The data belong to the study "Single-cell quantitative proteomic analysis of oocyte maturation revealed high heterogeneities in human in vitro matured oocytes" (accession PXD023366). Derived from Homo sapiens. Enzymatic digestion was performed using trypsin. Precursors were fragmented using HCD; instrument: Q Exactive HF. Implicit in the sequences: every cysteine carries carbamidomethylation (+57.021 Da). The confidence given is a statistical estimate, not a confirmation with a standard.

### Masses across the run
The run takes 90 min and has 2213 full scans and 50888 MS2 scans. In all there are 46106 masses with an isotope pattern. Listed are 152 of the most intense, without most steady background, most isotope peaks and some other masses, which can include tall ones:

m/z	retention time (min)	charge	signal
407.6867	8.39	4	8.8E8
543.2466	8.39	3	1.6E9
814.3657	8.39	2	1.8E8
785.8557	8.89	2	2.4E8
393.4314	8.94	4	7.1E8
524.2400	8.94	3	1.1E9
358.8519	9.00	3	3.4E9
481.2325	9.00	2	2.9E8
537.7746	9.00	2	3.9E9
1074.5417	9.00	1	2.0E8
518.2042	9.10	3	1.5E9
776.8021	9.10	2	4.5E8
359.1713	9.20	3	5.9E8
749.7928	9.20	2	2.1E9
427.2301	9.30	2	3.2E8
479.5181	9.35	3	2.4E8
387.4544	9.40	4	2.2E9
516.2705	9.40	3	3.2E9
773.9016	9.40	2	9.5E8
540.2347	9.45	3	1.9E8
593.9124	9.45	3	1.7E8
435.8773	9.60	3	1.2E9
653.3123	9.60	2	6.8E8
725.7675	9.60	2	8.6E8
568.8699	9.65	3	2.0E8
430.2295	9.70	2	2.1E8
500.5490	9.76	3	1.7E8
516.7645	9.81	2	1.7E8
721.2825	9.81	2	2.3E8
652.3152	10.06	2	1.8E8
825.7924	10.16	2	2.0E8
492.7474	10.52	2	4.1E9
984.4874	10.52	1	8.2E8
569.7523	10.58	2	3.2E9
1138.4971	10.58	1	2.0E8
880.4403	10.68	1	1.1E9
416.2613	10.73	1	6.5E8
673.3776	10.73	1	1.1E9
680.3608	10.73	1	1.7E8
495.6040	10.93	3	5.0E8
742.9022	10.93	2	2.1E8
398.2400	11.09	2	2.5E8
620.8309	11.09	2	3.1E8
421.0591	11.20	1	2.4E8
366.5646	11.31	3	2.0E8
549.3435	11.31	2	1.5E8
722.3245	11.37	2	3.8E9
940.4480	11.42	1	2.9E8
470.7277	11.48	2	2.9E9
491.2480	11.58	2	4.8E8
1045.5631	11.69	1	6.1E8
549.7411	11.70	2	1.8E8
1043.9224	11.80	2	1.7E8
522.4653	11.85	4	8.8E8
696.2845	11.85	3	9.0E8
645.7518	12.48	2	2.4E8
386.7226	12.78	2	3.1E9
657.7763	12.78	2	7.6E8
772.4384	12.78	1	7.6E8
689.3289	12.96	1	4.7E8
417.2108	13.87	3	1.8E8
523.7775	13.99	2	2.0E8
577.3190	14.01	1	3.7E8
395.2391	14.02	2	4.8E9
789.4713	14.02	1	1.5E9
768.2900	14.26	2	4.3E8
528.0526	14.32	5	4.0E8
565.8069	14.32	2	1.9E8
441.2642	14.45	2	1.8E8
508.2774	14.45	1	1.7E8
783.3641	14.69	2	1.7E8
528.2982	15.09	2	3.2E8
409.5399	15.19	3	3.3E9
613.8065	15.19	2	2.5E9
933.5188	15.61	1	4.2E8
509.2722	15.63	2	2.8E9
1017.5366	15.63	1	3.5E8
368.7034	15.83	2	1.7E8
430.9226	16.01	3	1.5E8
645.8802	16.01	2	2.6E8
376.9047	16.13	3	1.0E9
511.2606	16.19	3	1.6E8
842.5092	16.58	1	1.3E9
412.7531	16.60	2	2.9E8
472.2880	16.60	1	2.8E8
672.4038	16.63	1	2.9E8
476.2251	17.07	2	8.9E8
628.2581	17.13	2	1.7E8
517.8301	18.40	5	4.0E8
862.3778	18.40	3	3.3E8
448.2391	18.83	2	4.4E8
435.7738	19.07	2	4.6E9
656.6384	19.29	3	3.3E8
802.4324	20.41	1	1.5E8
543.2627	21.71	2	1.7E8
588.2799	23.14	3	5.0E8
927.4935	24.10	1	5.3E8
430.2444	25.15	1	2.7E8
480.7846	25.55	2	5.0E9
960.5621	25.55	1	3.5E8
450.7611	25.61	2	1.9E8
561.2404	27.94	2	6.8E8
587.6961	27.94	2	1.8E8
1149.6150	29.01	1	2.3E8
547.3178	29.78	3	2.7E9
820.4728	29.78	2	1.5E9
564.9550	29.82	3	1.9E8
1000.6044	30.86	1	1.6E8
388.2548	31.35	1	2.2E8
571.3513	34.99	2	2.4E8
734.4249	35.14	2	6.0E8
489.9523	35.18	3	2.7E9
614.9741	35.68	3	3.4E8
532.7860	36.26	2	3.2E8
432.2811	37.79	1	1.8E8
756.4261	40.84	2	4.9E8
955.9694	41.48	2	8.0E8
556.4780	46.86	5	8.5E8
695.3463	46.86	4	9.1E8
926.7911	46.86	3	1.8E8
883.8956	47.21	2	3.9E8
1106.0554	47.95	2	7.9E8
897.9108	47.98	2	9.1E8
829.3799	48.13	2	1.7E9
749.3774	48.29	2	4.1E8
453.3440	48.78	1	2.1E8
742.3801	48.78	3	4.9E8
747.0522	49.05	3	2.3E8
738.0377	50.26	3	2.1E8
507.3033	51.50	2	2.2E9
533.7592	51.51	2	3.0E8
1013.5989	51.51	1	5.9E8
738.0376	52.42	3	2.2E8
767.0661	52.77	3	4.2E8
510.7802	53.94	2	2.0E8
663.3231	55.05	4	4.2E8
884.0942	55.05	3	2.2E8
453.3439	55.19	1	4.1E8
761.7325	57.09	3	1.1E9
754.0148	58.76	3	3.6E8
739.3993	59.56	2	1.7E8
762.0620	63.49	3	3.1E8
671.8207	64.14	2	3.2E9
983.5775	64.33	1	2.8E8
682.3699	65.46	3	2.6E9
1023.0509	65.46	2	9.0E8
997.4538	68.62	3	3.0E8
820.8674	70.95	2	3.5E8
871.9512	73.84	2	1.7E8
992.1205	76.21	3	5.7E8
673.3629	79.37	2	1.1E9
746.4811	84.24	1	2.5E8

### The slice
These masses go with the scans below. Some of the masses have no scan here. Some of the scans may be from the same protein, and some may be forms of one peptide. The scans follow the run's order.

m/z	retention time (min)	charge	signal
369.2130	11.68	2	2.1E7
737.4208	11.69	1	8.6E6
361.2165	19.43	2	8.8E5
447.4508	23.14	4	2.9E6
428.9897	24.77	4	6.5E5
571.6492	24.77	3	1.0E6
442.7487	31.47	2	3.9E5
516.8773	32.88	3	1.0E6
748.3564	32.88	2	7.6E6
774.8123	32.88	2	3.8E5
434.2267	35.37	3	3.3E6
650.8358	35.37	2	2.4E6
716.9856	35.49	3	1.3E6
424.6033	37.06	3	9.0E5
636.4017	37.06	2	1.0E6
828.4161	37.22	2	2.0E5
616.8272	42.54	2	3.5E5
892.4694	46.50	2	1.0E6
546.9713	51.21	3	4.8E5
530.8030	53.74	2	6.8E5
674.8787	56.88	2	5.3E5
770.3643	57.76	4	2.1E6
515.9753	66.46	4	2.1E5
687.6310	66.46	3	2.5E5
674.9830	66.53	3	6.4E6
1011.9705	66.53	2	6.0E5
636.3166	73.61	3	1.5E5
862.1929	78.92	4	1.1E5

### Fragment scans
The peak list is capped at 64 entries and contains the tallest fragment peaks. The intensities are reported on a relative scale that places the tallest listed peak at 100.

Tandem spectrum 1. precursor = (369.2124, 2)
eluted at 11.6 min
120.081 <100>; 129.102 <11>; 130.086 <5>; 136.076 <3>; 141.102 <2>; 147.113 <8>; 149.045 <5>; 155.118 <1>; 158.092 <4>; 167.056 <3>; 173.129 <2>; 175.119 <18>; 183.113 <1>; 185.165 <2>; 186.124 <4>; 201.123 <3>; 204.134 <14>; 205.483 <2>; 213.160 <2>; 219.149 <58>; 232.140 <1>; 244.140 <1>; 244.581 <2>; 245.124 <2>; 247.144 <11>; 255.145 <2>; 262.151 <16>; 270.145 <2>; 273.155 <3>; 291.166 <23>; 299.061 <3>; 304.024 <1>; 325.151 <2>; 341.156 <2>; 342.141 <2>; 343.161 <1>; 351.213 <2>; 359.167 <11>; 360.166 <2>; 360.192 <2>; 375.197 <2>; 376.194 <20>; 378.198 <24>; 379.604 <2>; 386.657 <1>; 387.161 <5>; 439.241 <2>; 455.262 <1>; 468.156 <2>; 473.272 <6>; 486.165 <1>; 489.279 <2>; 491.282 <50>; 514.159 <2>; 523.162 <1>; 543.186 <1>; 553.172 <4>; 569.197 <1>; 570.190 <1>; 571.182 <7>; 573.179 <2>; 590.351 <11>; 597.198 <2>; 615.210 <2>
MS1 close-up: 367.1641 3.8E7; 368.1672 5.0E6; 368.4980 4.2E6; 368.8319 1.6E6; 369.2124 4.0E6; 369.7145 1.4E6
Explained peaks: imm(F) at 120.081 | y1-H2O at 129.102 | y1-NH3 at 130.086 | y1 at 147.113 | internal LS-CO at 173.129 | internal LS-H2O at 183.113 | internal VL-CO at 185.165 | y2-H2O at 186.124 | internal LS at 201.123 | y2 at 204.134 | internal VL at 213.160 | a2 at 219.149 | b2 at 247.144 | y3-H2O at 273.155 | y3 at 291.166 | y4 at 378.198 | y5-H2O at 473.272 | y5 at 491.282 | y6 at 590.351
Sequence: FVLSSGK
Match confidence: 99%
Not ruled out: none

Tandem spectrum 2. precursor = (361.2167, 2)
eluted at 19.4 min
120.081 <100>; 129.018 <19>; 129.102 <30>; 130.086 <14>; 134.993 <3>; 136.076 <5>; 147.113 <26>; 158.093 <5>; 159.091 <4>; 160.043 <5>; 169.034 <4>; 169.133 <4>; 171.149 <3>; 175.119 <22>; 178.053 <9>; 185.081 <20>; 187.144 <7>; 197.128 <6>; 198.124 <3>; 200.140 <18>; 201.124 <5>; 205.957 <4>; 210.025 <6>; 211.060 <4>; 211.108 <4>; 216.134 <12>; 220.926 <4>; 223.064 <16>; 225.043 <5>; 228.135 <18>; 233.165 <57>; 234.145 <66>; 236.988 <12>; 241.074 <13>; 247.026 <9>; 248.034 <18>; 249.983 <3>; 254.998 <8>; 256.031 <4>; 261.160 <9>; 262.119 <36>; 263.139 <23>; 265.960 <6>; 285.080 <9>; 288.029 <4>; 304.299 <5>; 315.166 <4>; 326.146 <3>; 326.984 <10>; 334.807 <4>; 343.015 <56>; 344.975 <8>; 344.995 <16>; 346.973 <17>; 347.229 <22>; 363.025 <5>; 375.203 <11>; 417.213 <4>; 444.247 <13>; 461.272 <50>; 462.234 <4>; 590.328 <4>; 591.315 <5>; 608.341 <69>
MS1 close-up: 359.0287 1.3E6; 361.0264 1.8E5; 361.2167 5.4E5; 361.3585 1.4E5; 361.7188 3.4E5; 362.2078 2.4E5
Explained peaks: -
Sequence: no confident match

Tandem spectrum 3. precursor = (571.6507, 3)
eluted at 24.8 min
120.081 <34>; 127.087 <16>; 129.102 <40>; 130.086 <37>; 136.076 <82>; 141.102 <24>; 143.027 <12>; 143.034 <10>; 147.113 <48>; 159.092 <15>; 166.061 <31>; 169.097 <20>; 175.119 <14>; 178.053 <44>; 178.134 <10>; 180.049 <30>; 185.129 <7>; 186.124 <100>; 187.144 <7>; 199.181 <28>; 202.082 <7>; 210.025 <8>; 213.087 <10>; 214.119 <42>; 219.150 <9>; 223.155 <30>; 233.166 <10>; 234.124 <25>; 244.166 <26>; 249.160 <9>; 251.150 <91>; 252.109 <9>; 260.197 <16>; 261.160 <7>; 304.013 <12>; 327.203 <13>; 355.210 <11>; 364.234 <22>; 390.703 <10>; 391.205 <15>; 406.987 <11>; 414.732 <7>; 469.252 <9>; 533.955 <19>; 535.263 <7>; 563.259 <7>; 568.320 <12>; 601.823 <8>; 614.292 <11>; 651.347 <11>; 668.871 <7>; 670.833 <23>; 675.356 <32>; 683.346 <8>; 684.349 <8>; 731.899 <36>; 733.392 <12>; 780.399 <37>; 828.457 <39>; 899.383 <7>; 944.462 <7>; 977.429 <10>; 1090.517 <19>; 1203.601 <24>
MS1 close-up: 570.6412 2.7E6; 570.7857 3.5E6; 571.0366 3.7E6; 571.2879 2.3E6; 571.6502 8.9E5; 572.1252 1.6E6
Explained peaks: imm(F) at 120.081 | y1-H2O at 129.102 | y1-NH3 at 130.086 | y1 at 147.113 | y3(2+) at 187.144 | a2 at 223.155 | b2 at 251.150 | y2 at 260.197 | b3 at 364.234 | b7-H2O(2+) at 390.703 | y13(3+) at 533.955 | y10(2+) at 601.823 | b11(2+) at 670.833 | y11(2+) at 675.356 | y12(2+) at 731.899 | b7-H2O at 780.399
Sequence: LHLFASEQREEIIK
Match confidence: 90%
Not ruled out: none

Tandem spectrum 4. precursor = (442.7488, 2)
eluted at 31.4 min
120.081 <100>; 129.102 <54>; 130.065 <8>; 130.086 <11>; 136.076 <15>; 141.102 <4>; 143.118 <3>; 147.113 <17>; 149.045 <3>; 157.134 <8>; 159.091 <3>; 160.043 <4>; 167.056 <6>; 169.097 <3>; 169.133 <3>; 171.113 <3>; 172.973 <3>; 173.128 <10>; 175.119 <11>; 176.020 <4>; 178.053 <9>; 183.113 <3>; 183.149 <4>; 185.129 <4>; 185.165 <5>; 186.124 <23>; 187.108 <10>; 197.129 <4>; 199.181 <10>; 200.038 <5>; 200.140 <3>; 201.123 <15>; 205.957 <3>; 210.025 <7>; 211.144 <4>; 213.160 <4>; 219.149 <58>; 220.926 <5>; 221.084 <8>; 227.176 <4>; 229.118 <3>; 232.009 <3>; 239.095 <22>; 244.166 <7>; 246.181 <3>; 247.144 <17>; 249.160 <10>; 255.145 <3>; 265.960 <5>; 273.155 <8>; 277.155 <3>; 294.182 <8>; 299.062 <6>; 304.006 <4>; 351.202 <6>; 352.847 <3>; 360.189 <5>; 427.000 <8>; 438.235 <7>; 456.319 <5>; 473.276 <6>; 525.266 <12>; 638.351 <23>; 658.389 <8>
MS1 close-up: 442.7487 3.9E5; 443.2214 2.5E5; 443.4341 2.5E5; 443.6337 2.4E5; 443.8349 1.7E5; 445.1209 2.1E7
Compared with scan 1, this peptide measures about 147.07 Da heavier. Shared peaks include scan 1's b2. Shifted by that mass: scan 1's y1 to 294.182 (y2 here), y2 to 351.202 (y3 here), y3 to 438.235 (y4 here), y4 to 525.266 (y5 here), y5 to 638.351 (y6 here).
Explained peaks: imm(F) at 120.081 | a2 at 219.149 | b2 at 247.144 | internal SGK-H2O at 255.145 | internal SGK at 273.155 | y2-NH3 at 277.155 | y2 at 294.182 | y3 at 351.202 | internal SSGK at 360.189 | y4 at 438.235 | y5 at 525.266 | y6 at 638.351
Sequence: FVLSSGKF
Match confidence: 85%
Not ruled out: none

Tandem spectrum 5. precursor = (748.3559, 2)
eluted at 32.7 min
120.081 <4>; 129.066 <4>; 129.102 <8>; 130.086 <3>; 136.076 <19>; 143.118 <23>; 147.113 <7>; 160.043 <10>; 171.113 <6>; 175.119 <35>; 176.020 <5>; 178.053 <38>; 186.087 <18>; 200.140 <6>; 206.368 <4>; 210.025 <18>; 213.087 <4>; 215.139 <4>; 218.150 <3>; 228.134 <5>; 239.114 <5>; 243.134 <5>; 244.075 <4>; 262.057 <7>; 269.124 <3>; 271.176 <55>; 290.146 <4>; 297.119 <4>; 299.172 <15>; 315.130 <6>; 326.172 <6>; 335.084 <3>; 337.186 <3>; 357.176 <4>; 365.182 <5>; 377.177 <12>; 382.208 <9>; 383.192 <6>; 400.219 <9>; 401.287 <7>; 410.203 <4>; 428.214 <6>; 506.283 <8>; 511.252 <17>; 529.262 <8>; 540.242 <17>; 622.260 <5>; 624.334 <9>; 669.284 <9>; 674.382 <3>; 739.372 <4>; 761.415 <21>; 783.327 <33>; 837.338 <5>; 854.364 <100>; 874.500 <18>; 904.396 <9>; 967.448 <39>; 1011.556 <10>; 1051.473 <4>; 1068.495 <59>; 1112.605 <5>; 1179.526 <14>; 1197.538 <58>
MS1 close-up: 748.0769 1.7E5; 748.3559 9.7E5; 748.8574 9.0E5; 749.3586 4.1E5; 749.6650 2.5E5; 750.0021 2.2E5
Explained peaks: b2 at 129.066 | imm(Y) at 136.076 | internal GI-CO at 143.118 | internal GI at 171.113 | y1 at 175.119 | b3 at 186.087 | internal TI at 215.139 | internal GGI at 228.134 | internal IE at 243.134 | a4 at 271.176 | y2 at 290.146 | internal ANE-H2O at 297.119 | b4 at 299.172 | internal ANE at 315.130 | internal GGIE at 357.176 | y3 at 377.177 | a5 at 400.219 | b5-H2O at 410.203 | b5 at 428.214 | b6-H2O at 511.252 | b6 at 529.262 | y4 at 540.242 | b7-H2O at 624.334 | y5 at 669.284 | y6 at 783.327 | y7-NH3 at 837.338 | y7 at 854.364 | y8 at 967.448 | y9-NH3 at 1051.473 | y9 at 1068.495 | y10-H2O at 1179.526 | y10 at 1197.538
Sequence: AGGIETIANEYSDR
Match confidence: 99%
Not ruled out: none

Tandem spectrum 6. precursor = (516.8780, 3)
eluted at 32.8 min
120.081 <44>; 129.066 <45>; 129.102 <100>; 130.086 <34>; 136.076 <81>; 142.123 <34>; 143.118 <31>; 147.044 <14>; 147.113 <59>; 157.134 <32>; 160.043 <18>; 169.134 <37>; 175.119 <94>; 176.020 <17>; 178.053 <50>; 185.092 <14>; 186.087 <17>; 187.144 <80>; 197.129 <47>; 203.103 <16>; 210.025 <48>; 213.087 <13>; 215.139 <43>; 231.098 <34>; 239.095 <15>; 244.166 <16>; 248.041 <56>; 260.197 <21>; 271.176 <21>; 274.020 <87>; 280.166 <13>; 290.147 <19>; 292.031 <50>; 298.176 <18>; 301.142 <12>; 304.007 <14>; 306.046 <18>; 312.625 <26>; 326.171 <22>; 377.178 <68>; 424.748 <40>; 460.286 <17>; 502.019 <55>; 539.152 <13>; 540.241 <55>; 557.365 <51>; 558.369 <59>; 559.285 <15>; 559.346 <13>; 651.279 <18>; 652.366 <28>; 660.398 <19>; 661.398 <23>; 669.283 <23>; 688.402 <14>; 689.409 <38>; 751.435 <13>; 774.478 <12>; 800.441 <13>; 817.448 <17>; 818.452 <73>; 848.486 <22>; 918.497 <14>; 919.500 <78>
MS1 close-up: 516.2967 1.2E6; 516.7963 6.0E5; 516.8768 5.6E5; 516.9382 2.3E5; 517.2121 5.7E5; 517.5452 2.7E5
Relative to scan 5, this peptide measures about 52.91 Da heavier. Shared peaks include scan 5's b2, b3, y1, y2, y3, y4 and y5.
Explained peaks: b2 at 129.066 | imm(Y) at 136.076 | y1 at 175.119 | b3 at 186.087 | y2 at 290.147 | y3 at 377.178 | y4 at 540.241 | y5-H2O at 651.279 | y5 at 669.283
Sequence: AGGIETIANEYSDR with an iron(III) ion in place of three protons (+52.911 Da); the site is not settled
Match confidence: 90%
Not ruled out: none

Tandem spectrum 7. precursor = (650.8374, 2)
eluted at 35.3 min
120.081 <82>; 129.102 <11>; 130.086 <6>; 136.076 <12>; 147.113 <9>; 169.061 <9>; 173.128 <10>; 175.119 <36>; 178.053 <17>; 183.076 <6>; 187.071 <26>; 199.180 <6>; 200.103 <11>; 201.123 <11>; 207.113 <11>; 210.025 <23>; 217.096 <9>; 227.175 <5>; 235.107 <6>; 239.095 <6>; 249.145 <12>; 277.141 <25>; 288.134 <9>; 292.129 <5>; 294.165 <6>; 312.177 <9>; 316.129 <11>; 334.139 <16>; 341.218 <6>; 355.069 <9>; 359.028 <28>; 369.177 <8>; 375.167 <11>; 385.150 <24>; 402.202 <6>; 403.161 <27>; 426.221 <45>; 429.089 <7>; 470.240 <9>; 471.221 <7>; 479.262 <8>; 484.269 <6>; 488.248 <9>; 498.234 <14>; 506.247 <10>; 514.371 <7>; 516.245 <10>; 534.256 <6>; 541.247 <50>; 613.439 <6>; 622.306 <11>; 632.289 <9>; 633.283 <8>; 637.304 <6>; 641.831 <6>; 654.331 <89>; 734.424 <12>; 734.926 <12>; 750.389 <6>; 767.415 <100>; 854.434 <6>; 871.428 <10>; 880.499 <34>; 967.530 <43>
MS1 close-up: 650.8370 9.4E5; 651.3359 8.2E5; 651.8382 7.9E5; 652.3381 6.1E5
Explained peaks: imm(F) at 120.081 | b2-H2O at 169.061 | internal SL-CO at 173.128 | y1 at 175.119 | b2 at 187.071 | internal LL-CO at 199.180 | internal SL at 201.123 | internal FS-CO at 207.113 | internal FS-H2O at 217.096 | internal LL at 227.175 | internal FS at 235.107 | internal GFS at 292.129 | y2-H2O at 294.165 | y2 at 312.177 | b3-H2O at 316.129 | b3 at 334.139 | b4-H2O at 403.161 | y3 at 426.221 | y8(2+) at 484.269 | b5-H2O at 516.245 | b5 at 534.256 | y4 at 541.247 | y5-NH3 at 637.304 | parent-H2O(2+) at 641.831 | y5 at 654.331 | y6-NH3 at 750.389 | y6 at 767.415 | y7 at 880.499 | y8 at 967.530
Sequence: EGFSLLIDNHR
Match confidence: 99%
Not ruled out: none

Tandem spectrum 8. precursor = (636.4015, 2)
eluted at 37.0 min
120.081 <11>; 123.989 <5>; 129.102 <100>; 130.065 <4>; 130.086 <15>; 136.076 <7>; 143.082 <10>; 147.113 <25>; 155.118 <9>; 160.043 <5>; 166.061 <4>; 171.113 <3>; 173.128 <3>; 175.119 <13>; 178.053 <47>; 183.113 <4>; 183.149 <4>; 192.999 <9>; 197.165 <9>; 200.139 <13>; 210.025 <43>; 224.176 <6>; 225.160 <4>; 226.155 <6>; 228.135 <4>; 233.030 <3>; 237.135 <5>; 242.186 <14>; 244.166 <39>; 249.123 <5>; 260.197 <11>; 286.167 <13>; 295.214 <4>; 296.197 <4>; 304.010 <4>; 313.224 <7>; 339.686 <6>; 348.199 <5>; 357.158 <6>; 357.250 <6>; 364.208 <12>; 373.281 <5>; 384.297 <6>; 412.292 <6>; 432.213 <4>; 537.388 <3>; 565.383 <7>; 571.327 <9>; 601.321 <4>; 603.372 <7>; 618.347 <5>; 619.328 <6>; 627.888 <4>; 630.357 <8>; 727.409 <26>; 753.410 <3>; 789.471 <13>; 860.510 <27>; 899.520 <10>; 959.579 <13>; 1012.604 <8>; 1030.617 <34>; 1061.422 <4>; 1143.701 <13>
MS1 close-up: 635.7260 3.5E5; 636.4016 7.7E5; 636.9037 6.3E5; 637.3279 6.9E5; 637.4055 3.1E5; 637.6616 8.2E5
Explained peaks: y1-H2O at 129.102 | y1-NH3 at 130.086 | y1 at 147.113 | b2-H2O at 224.176 | b2-NH3 at 225.160 | b2 at 242.186 | y2 at 260.197 | b3-H2O at 295.214 | b3-NH3 at 296.197 | b3 at 313.224 | y3 at 373.281 | a4 at 384.297 | b4 at 412.292 | y5 at 603.372 | parent-NH3(2+) at 627.888 | y7 at 789.471 | y8 at 860.510 | b9 at 899.520 | y9 at 959.579 | b10 at 1012.604 | y10 at 1030.617 | y11 at 1143.701
Sequence: KLAVASVTEILK
Match confidence: 99%
Not ruled out: none

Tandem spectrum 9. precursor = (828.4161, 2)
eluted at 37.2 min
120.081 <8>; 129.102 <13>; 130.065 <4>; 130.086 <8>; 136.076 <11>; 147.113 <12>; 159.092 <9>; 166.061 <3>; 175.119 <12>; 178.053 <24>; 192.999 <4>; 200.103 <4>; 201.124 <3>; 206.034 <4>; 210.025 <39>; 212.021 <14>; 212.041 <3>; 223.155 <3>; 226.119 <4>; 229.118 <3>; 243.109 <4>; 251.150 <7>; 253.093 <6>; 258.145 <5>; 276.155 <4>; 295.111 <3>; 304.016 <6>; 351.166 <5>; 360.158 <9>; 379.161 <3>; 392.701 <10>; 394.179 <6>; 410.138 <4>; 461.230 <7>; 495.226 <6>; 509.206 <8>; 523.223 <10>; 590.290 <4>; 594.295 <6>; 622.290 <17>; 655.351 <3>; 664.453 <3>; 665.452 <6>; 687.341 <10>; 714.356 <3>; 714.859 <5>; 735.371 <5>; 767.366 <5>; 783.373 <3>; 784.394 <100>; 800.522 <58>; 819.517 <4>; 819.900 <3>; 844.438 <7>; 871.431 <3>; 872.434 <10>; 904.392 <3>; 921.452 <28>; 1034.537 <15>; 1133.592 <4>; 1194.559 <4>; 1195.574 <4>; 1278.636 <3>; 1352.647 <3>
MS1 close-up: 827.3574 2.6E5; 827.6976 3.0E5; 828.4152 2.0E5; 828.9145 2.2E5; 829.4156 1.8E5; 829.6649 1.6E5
Explained peaks: imm(Y) at 136.076 | y1 at 175.119 | internal AGA at 200.103 | a2 at 201.124 | internal LH-CO at 223.155 | b2 at 229.118 | internal LH at 251.150 | internal MY at 295.111 | b3 at 360.158 | y8(2+) at 392.701 | internal MYV at 394.179 | internal DMY at 410.138 | y9(2+) at 461.230 | a4 at 495.226 | internal DMYV at 509.206 | b4 at 523.223 | y6 at 590.290 | a5 at 594.295 | b5 at 622.290 | y7 at 687.341 | y13(2+) at 714.356 | y13(2+) M+1 at 714.859 | b6 at 735.371 | y8-NH3 at 767.366 | y8 at 784.394 | parent-NH3(2+) at 819.900 | a7 at 844.438 | b7 at 872.434 | y9 at 921.452 | y10 at 1034.537
Sequence: LDMYVLHPPSAGAER
Match confidence: 99%
Not ruled out: none

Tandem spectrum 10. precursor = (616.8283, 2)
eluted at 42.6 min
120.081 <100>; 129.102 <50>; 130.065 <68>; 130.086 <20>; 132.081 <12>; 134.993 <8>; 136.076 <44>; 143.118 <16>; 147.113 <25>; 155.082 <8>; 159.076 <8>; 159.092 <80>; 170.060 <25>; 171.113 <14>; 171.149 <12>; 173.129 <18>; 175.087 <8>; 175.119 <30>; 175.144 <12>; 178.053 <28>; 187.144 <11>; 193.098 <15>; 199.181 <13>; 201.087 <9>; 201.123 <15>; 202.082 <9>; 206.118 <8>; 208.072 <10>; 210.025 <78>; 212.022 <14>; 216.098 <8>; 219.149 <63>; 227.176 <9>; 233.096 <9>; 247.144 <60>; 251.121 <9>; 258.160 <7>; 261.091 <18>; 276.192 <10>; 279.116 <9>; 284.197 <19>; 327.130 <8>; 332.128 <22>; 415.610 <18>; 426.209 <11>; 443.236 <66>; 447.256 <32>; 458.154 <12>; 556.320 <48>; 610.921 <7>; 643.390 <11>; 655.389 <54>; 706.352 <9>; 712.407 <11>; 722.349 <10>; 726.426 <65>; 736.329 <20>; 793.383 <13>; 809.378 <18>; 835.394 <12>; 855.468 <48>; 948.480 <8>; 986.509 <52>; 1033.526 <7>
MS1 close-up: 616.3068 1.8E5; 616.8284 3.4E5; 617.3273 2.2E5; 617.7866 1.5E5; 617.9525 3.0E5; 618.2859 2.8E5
Explained peaks: imm(F) at 120.081 | y1 at 175.119 | a2 at 219.149 | b2 at 247.144 | internal MEA at 332.128 | y4-NH3 at 426.209 | y4 at 443.236 | y5 at 556.320 | y6 at 655.389 | y7 at 726.426 | y8 at 855.468 | y9 at 986.509
Sequence: VFMEAVLPNGR
Match confidence: 99%
Not ruled out: none
Probably mixed in: AVLLVGLCDSGK [z=2] - y1 at 147.113 | b2 at 171.113 | b3 at 284.197 | y7 at 736.329 | y8 at 835.394 | y9 at 948.480

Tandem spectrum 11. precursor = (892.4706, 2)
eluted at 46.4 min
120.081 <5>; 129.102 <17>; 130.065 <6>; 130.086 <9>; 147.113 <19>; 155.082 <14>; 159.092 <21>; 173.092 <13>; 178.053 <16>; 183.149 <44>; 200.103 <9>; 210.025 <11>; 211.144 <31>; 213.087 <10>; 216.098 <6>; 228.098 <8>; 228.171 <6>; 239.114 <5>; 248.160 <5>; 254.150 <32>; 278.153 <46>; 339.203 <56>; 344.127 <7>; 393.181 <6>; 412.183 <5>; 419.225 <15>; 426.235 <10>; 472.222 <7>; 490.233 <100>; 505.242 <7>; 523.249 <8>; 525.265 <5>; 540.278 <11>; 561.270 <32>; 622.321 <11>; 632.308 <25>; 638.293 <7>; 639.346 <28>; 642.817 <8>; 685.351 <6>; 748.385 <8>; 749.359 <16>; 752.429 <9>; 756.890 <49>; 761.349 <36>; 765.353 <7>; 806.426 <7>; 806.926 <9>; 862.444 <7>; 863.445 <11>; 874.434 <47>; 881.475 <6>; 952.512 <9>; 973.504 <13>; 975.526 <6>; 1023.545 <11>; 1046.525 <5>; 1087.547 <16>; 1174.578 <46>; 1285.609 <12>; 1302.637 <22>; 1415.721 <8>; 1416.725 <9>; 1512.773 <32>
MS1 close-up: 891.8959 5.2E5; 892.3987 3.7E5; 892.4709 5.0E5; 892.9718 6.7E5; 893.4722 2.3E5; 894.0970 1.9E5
Explained peaks: y1-H2O at 129.102 | y1-NH3 at 130.086 | y1 at 147.113 | b2-H2O at 155.082 | b2 at 173.092 | internal PL-CO at 183.149 | internal PL at 211.144 | internal PD at 213.087 | internal QS at 216.098 | b3-H2O at 254.150 | y2 at 278.153 | internal PLQ at 339.203 | internal PDM at 344.127 | y3 at 393.181 | internal PLQS at 426.235 | y4-H2O at 472.222 | y4 at 490.233 | internal PLQSN at 540.278 | y5 at 561.270 | y6 at 632.308 | internal PLQSNV at 639.346 | y12-H2O(2+) at 642.817 | y14(2+) at 756.890 | y7 at 761.349 | y15(2+) at 806.426 | y15(2+) M+1 at 806.926 | y8 at 874.434 | y9 at 973.504 | y10 at 1087.547 | y11 at 1174.578 | y12-NH3 at 1285.609 | y12 at 1302.637 | y13 at 1415.721 | y13 M+1 at 1416.725 | y14 at 1512.773
Sequence: ATVPLQSNVIEAAPDMK
Match confidence: 99%
Not ruled out: none

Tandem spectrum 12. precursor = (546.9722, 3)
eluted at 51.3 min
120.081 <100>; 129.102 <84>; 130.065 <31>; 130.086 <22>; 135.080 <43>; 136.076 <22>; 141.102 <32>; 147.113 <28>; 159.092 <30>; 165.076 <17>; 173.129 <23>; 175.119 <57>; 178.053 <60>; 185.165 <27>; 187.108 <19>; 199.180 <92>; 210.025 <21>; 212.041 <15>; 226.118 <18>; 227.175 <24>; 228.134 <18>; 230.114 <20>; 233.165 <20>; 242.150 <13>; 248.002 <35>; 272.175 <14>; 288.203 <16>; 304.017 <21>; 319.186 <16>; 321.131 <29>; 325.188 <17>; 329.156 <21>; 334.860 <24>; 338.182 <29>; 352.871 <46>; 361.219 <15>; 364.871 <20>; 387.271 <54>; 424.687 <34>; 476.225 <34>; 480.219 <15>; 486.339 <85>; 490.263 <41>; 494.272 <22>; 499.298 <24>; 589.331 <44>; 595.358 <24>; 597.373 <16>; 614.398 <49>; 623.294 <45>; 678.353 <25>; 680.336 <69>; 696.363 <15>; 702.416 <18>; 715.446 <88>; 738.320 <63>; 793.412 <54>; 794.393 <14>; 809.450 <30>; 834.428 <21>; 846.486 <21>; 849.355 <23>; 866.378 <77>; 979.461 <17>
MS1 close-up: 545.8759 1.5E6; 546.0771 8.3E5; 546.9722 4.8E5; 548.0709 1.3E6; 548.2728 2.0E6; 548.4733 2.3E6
Explained peaks: a2 at 173.129 | y1 at 175.119 | y2 at 288.203 | b3 at 338.182 | y3 at 387.271 | y4 at 486.339 | b5 at 494.272 | y5-NH3 at 597.373 | y5 at 614.398 | b7 at 680.336 | y6 at 715.446 | y7 at 846.486
Sequence: SIHGVGELMTQVVLR
Match confidence: 99%
Not ruled out: none

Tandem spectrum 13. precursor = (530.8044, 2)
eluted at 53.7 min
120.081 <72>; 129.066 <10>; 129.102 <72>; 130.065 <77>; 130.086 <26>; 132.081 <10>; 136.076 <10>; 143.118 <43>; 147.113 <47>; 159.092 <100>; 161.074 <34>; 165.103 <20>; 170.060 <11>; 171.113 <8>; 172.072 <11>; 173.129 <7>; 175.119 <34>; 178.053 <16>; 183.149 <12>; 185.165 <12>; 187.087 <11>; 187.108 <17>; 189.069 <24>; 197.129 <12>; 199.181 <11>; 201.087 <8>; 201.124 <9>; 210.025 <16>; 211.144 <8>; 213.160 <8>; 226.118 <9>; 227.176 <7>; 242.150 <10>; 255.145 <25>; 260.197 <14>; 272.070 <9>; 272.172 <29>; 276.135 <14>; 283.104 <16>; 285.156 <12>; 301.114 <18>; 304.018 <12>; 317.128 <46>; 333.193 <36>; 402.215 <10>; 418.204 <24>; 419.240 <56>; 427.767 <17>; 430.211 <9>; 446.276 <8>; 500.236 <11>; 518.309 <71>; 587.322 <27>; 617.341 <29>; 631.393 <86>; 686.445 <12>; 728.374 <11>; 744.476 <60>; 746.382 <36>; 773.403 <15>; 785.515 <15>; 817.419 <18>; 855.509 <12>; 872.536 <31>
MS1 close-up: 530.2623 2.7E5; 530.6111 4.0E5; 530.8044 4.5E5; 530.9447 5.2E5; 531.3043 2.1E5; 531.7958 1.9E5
Explained peaks: imm(F) at 120.081 | a2 at 161.074 | y1 at 175.119 | b2 at 189.069 | y2-NH3 at 255.145 | y2 at 272.172 | b3 at 317.128 | y3-NH3 at 402.215 | y3 at 419.240 | b4 at 430.211 | y4 at 518.309 | y5 at 631.393 | y6 at 744.476 | y7-NH3 at 855.509 | y7 at 872.536
Sequence: GMQLLVFPR
Match confidence: 99%
Not ruled out: none

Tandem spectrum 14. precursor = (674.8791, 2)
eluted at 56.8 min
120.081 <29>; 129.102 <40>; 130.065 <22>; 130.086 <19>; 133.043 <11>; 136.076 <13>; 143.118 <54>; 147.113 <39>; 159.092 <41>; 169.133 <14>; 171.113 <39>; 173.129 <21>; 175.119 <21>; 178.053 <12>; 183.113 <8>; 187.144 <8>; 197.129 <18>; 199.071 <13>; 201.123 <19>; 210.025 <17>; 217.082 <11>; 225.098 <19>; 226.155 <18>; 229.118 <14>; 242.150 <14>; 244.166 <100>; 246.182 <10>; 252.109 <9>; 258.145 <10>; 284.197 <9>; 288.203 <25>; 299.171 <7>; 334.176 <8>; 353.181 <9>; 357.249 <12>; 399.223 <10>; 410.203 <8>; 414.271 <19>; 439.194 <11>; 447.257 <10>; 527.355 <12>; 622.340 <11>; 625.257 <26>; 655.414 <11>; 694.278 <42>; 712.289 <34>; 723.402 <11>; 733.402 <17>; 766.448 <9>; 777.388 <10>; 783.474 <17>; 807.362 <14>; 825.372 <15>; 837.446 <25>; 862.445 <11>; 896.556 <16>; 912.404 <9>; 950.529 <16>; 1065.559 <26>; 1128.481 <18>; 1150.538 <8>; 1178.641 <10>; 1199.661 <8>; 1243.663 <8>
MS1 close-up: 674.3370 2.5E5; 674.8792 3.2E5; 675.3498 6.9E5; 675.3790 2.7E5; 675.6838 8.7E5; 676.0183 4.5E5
Explained peaks: y1-H2O at 129.102 | y1-NH3 at 130.086 | imm(Y) at 136.076 | a2 at 143.118 | y1 at 147.113 | b2 at 171.113 | y2 at 246.182 | b3 at 284.197 | b4 at 399.223 | y6 at 723.402 | y7 at 837.446 | y8 at 950.529 | y9 at 1065.559 | y10 at 1178.641
Sequence: GILDLNTYNVVK
Match confidence: 99%
Not ruled out: none

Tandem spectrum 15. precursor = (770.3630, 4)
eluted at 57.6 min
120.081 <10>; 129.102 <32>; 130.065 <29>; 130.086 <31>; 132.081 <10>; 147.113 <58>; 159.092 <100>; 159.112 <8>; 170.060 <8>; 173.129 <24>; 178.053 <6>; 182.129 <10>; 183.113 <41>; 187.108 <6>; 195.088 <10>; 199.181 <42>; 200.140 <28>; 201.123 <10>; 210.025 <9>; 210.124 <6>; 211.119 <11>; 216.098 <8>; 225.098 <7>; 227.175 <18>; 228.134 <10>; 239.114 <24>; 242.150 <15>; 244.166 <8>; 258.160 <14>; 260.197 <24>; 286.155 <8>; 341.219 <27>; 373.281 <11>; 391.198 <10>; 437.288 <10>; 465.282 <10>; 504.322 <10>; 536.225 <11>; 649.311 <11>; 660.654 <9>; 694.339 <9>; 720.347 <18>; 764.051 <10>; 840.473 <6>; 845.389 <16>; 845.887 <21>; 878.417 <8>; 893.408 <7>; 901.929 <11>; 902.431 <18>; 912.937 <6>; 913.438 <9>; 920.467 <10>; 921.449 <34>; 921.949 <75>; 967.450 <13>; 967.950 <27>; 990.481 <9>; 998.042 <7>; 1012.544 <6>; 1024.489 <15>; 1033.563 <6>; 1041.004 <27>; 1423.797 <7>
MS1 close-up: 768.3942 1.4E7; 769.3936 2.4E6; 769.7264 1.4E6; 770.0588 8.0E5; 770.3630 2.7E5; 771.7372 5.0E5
Explained peaks: imm(F) at 120.081 | y1-H2O at 129.102 | y1-NH3 at 130.086 | y1 at 147.113 | a2 at 159.112 | b2 at 187.108 | y16(2+) at 878.417 | y17-H2O(2+) at 912.937 | y17-NH3(2+) at 913.438 | y17(2+) at 921.949
Sequence: SVSFENQN[+0.9840]IDVSQLHDNGIDLEATNGMK with an M+2 precursor
Match confidence: 25%
Not ruled out: SVSFEN[+0.9840]QNIDVSQLHDNGIDLEATNGMK with an M+2 precursor [20%]; SVSFENQ[+0.9840]NIDVSQLHDNGIDLEATNGMK with an M+2 precursor [5%]; SVSFENQNIDVSQLHDNGIDLEATNGMK with an M+3 precursor [5%]
Deamidation and a 13C precursor both add about 1 Da.

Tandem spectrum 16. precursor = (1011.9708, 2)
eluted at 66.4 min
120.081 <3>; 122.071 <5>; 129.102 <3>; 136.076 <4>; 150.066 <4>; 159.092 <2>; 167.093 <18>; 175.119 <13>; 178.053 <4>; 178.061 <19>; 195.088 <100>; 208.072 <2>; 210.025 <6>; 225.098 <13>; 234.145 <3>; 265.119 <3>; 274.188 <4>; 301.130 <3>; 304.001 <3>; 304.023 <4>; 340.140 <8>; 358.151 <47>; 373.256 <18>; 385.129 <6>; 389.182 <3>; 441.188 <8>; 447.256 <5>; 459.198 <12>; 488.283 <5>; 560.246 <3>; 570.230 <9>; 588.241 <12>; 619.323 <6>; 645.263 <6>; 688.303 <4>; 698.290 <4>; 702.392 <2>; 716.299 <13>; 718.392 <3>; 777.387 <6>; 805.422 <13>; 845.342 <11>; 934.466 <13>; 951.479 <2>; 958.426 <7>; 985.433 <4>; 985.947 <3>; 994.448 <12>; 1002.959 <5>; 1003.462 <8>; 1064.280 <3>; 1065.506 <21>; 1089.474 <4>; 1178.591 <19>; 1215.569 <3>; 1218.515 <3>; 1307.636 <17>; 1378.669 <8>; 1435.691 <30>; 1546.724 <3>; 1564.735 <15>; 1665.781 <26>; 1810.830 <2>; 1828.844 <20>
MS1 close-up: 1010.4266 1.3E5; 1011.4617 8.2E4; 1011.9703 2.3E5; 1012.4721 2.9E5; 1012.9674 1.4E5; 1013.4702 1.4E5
Explained peaks: imm(Y) at 136.076 | a2 at 167.093 | y1 at 175.119 | b2 at 195.088 | internal YT at 265.119 | y2 at 274.188 | internal HY at 301.130 | b3-H2O at 340.140 | b3 at 358.151 | y3 at 373.256 | b4-H2O at 441.188 | b4 at 459.198 | y4 at 488.283 | a5 at 560.246 | b5-H2O at 570.230 | b5 at 588.241 | y5 at 619.323 | b6 at 645.263 | a7 at 688.303 | b7-H2O at 698.290 | b7 at 716.299 | y6 at 718.392 | y7 at 805.422 | b8 at 845.342 | y8 at 934.466 | b9 at 958.426 | parent-H2O(2+) at 1002.959 | parent-NH3(2+) at 1003.462 | y9 at 1065.506 | b10 at 1089.474 | y10 at 1178.591 | b11 at 1218.515 | y11 at 1307.636 | y12 at 1378.669 | y13 at 1435.691 | y14-H2O at 1546.724 | y14 at 1564.735 | y15 at 1665.781 | y16-H2O at 1810.830 | y16 at 1828.844
Sequence: GHYTEGAELMESVMDVVR
Match confidence: 99%
Not ruled out: none

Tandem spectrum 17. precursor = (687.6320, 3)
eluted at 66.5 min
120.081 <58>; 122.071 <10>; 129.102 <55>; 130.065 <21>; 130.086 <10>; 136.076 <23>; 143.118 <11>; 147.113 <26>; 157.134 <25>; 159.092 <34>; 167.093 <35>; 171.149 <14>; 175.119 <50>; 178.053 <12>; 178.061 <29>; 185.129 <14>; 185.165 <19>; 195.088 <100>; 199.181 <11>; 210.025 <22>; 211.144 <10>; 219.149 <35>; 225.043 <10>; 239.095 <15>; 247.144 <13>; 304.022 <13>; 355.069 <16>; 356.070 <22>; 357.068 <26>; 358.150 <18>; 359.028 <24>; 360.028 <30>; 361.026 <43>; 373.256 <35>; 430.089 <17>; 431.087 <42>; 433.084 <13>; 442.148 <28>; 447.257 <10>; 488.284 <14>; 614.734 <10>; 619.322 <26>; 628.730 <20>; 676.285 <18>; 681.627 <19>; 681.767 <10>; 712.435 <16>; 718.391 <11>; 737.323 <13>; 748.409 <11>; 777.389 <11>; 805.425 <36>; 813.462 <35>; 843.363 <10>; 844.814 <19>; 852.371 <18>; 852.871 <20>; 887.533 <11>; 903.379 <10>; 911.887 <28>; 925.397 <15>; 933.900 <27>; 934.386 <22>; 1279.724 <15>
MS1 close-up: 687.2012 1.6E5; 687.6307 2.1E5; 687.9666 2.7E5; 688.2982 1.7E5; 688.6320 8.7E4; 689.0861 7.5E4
Against scan 16, the neutral mass is about 37.95 Da heavier. The peaks in common include that scan's b2, b3, y1, y3, y4, y5, y6 and y7.
Explained peaks: imm(Y) at 136.076 | a2 at 167.093 | y1 at 175.119 | b2 at 195.088 | b3 at 358.150 | y3 at 373.256 | b8(2+) at 442.148 | y4 at 488.284 | y5 at 619.322 | b11(2+) at 628.730 | parent-H2O(3+) at 681.627 | y6 at 718.391 | y13(2+) at 737.323 | y7 at 805.425 | y15-H2O(2+) at 843.363 | b15(2+) at 844.814 | y15(2+) at 852.371 | y15(2+) M+1 at 852.871 | y16(2+) at 933.900
Sequence: GHYTEGAELMESVMDVVR with a calcium ion in place of two protons (+37.947 Da); the site is not settled
Match confidence: 90%
Not ruled out: none

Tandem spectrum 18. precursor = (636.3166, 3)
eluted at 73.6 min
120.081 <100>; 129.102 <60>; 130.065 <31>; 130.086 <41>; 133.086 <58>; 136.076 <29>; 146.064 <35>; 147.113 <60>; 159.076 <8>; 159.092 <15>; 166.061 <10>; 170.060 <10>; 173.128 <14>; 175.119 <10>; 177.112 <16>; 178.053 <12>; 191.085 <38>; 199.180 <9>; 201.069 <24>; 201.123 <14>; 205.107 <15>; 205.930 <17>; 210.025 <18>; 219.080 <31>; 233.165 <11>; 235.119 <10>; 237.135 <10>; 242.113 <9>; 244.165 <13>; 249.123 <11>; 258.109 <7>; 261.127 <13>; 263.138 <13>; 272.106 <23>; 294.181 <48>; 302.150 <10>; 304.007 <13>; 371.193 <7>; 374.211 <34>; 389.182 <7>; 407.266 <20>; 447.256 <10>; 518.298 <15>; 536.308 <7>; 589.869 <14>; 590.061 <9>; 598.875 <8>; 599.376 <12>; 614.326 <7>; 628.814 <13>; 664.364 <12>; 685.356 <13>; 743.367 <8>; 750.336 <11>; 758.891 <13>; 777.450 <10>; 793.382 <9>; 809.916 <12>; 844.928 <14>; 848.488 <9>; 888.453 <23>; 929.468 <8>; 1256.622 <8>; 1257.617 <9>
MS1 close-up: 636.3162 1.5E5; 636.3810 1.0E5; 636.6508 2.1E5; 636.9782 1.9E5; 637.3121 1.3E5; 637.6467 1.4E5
Explained peaks: -
Sequence: no reliable match

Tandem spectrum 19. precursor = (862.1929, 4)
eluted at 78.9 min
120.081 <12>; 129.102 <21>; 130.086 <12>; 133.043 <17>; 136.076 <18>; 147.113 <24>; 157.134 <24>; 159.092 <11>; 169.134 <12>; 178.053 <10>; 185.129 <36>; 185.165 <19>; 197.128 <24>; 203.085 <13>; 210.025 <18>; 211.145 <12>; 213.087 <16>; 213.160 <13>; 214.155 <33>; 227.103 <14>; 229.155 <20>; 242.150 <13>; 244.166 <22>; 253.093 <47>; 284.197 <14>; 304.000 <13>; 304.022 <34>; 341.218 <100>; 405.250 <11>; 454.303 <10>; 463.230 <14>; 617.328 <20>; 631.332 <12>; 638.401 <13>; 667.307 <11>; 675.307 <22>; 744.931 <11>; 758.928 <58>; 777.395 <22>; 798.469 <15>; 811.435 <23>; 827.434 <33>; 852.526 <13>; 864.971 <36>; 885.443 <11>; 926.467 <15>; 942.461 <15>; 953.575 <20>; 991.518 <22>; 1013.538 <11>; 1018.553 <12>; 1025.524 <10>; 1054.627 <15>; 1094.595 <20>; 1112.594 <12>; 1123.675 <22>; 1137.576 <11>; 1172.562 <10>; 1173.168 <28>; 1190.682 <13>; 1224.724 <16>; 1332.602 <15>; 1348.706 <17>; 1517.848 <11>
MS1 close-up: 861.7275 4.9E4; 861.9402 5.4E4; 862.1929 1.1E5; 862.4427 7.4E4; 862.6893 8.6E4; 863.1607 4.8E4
Explained peaks: y1-H2O at 129.102 | y1-NH3 at 130.086 | imm(C(cam)) at 133.043 | y1 at 147.113 | y2 at 244.166 | b2 at 253.093 | y3 at 341.218 | internal PPPL at 405.250 | y4 at 454.303 | b4 at 463.230 | internal PPPLPD at 617.328 | b6 at 675.307 | b14(2+) at 758.928 | y7 at 811.435 | b16(2+) at 864.971 | b8 at 885.443 | y8 at 926.467 | b19-H2O(2+) at 991.518 | b9 at 1013.538 | y9 at 1025.524 | b10-H2O at 1094.595 | b10 at 1112.594 | y10 at 1172.562 | y11 at 1332.602
Sequence: HDPLPDPLKVPPPLPDPSSICM[+15.9949]VDPEMLPPK with an M+1 precursor
Match confidence: 85%
Not ruled out: HDPLPDPLKVPPPLPDPSSICMVDPEM[+15.9949]LPPK with an M+1 precursor [10%]
The fragments leave the site open.

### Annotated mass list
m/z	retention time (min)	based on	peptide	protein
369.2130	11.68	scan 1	FVLSSGK	CALR
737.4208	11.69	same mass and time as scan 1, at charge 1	FVLSSGK	CALR
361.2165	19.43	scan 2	no label	-
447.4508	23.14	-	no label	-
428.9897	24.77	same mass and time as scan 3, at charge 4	LHLFASEQREEIIK	DNAJC13
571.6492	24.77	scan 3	LHLFASEQREEIIK	DNAJC13
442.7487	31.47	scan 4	FVLSSGKF	CALR
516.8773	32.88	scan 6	AGGIETIANEYSDR and an iron(III) ion in place of three protons (+52.911 Da), position not fixed by the fragments	HSPA4
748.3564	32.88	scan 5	AGGIETIANEYSDR	HSPA4
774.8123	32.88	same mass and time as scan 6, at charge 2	AGGIETIANEYSDR with an iron(III) ion in place of three protons (+52.911 Da); the site is not settled	HSPA4
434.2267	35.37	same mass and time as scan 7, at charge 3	EGFSLLIDNHR	ZP2
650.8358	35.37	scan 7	EGFSLLIDNHR	ZP2
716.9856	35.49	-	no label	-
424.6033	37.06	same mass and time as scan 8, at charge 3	KLAVASVTEILK	DNAJC13
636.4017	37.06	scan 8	KLAVASVTEILK	DNAJC13
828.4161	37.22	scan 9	LDMYVLHPPSAGAER	MAP1S
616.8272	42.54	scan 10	VFMEAVLPNGR	ZP1
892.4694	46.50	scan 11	ATVPLQSNVIEAAPDMK	DNAJC13
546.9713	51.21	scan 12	SIHGVGELMTQVVLR	ITPR1
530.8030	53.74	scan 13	GMQLLVFPR	ZP1
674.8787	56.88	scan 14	GILDLNTYNVVK	PLCG2
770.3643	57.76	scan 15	SVSFENQN[+0.9840]IDVSQLHDNGIDLEATNGMK with an M+2 precursor (only a guess)	ZP2, if the peptide is right
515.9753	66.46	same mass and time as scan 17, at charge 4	GHYTEGAELMESVMDVVR and a calcium ion in place of two protons (+37.947 Da), position not fixed by the fragments	TUBB8
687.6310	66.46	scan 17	GHYTEGAELMESVMDVVR with a calcium ion in place of two protons (+37.947 Da) (unlocalised)	TUBB8
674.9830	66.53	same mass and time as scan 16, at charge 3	GHYTEGAELMESVMDVVR	TUBB8
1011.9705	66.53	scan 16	GHYTEGAELMESVMDVVR	TUBB8
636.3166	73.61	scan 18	no label	-
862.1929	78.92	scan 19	HDPLPDPLKVPPPLPDPSSICM[+15.9949]VDPEMLPPK with an M+1 precursor (site uncertain)	MAP1S

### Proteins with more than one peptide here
- Scans 1 and 4: 2 peptides of Calreticulin (CALR, P27797). These scans cover residues 49-56 of its 417 residues.
- Scans 3, 8 and 11: 3 peptides of DnaJ homolog subfamily C member 13 (DNAJC13, O75165). These scans cover residues 179-192, 953-969 and 1620-1631 of its 2243 residues.
- Scans 9 and 19: 2 peptides of Microtubule-associated protein 1S (MAP1S, Q66K74). These scans cover residues 393-407 and 821-851 of its 1059 residues.
- Scans 10 and 13: 2 peptides of Zona pellucida sperm-binding protein 1 (ZP1, P60852). These scans cover residues 47-55 and 114-124 of its 638 residues.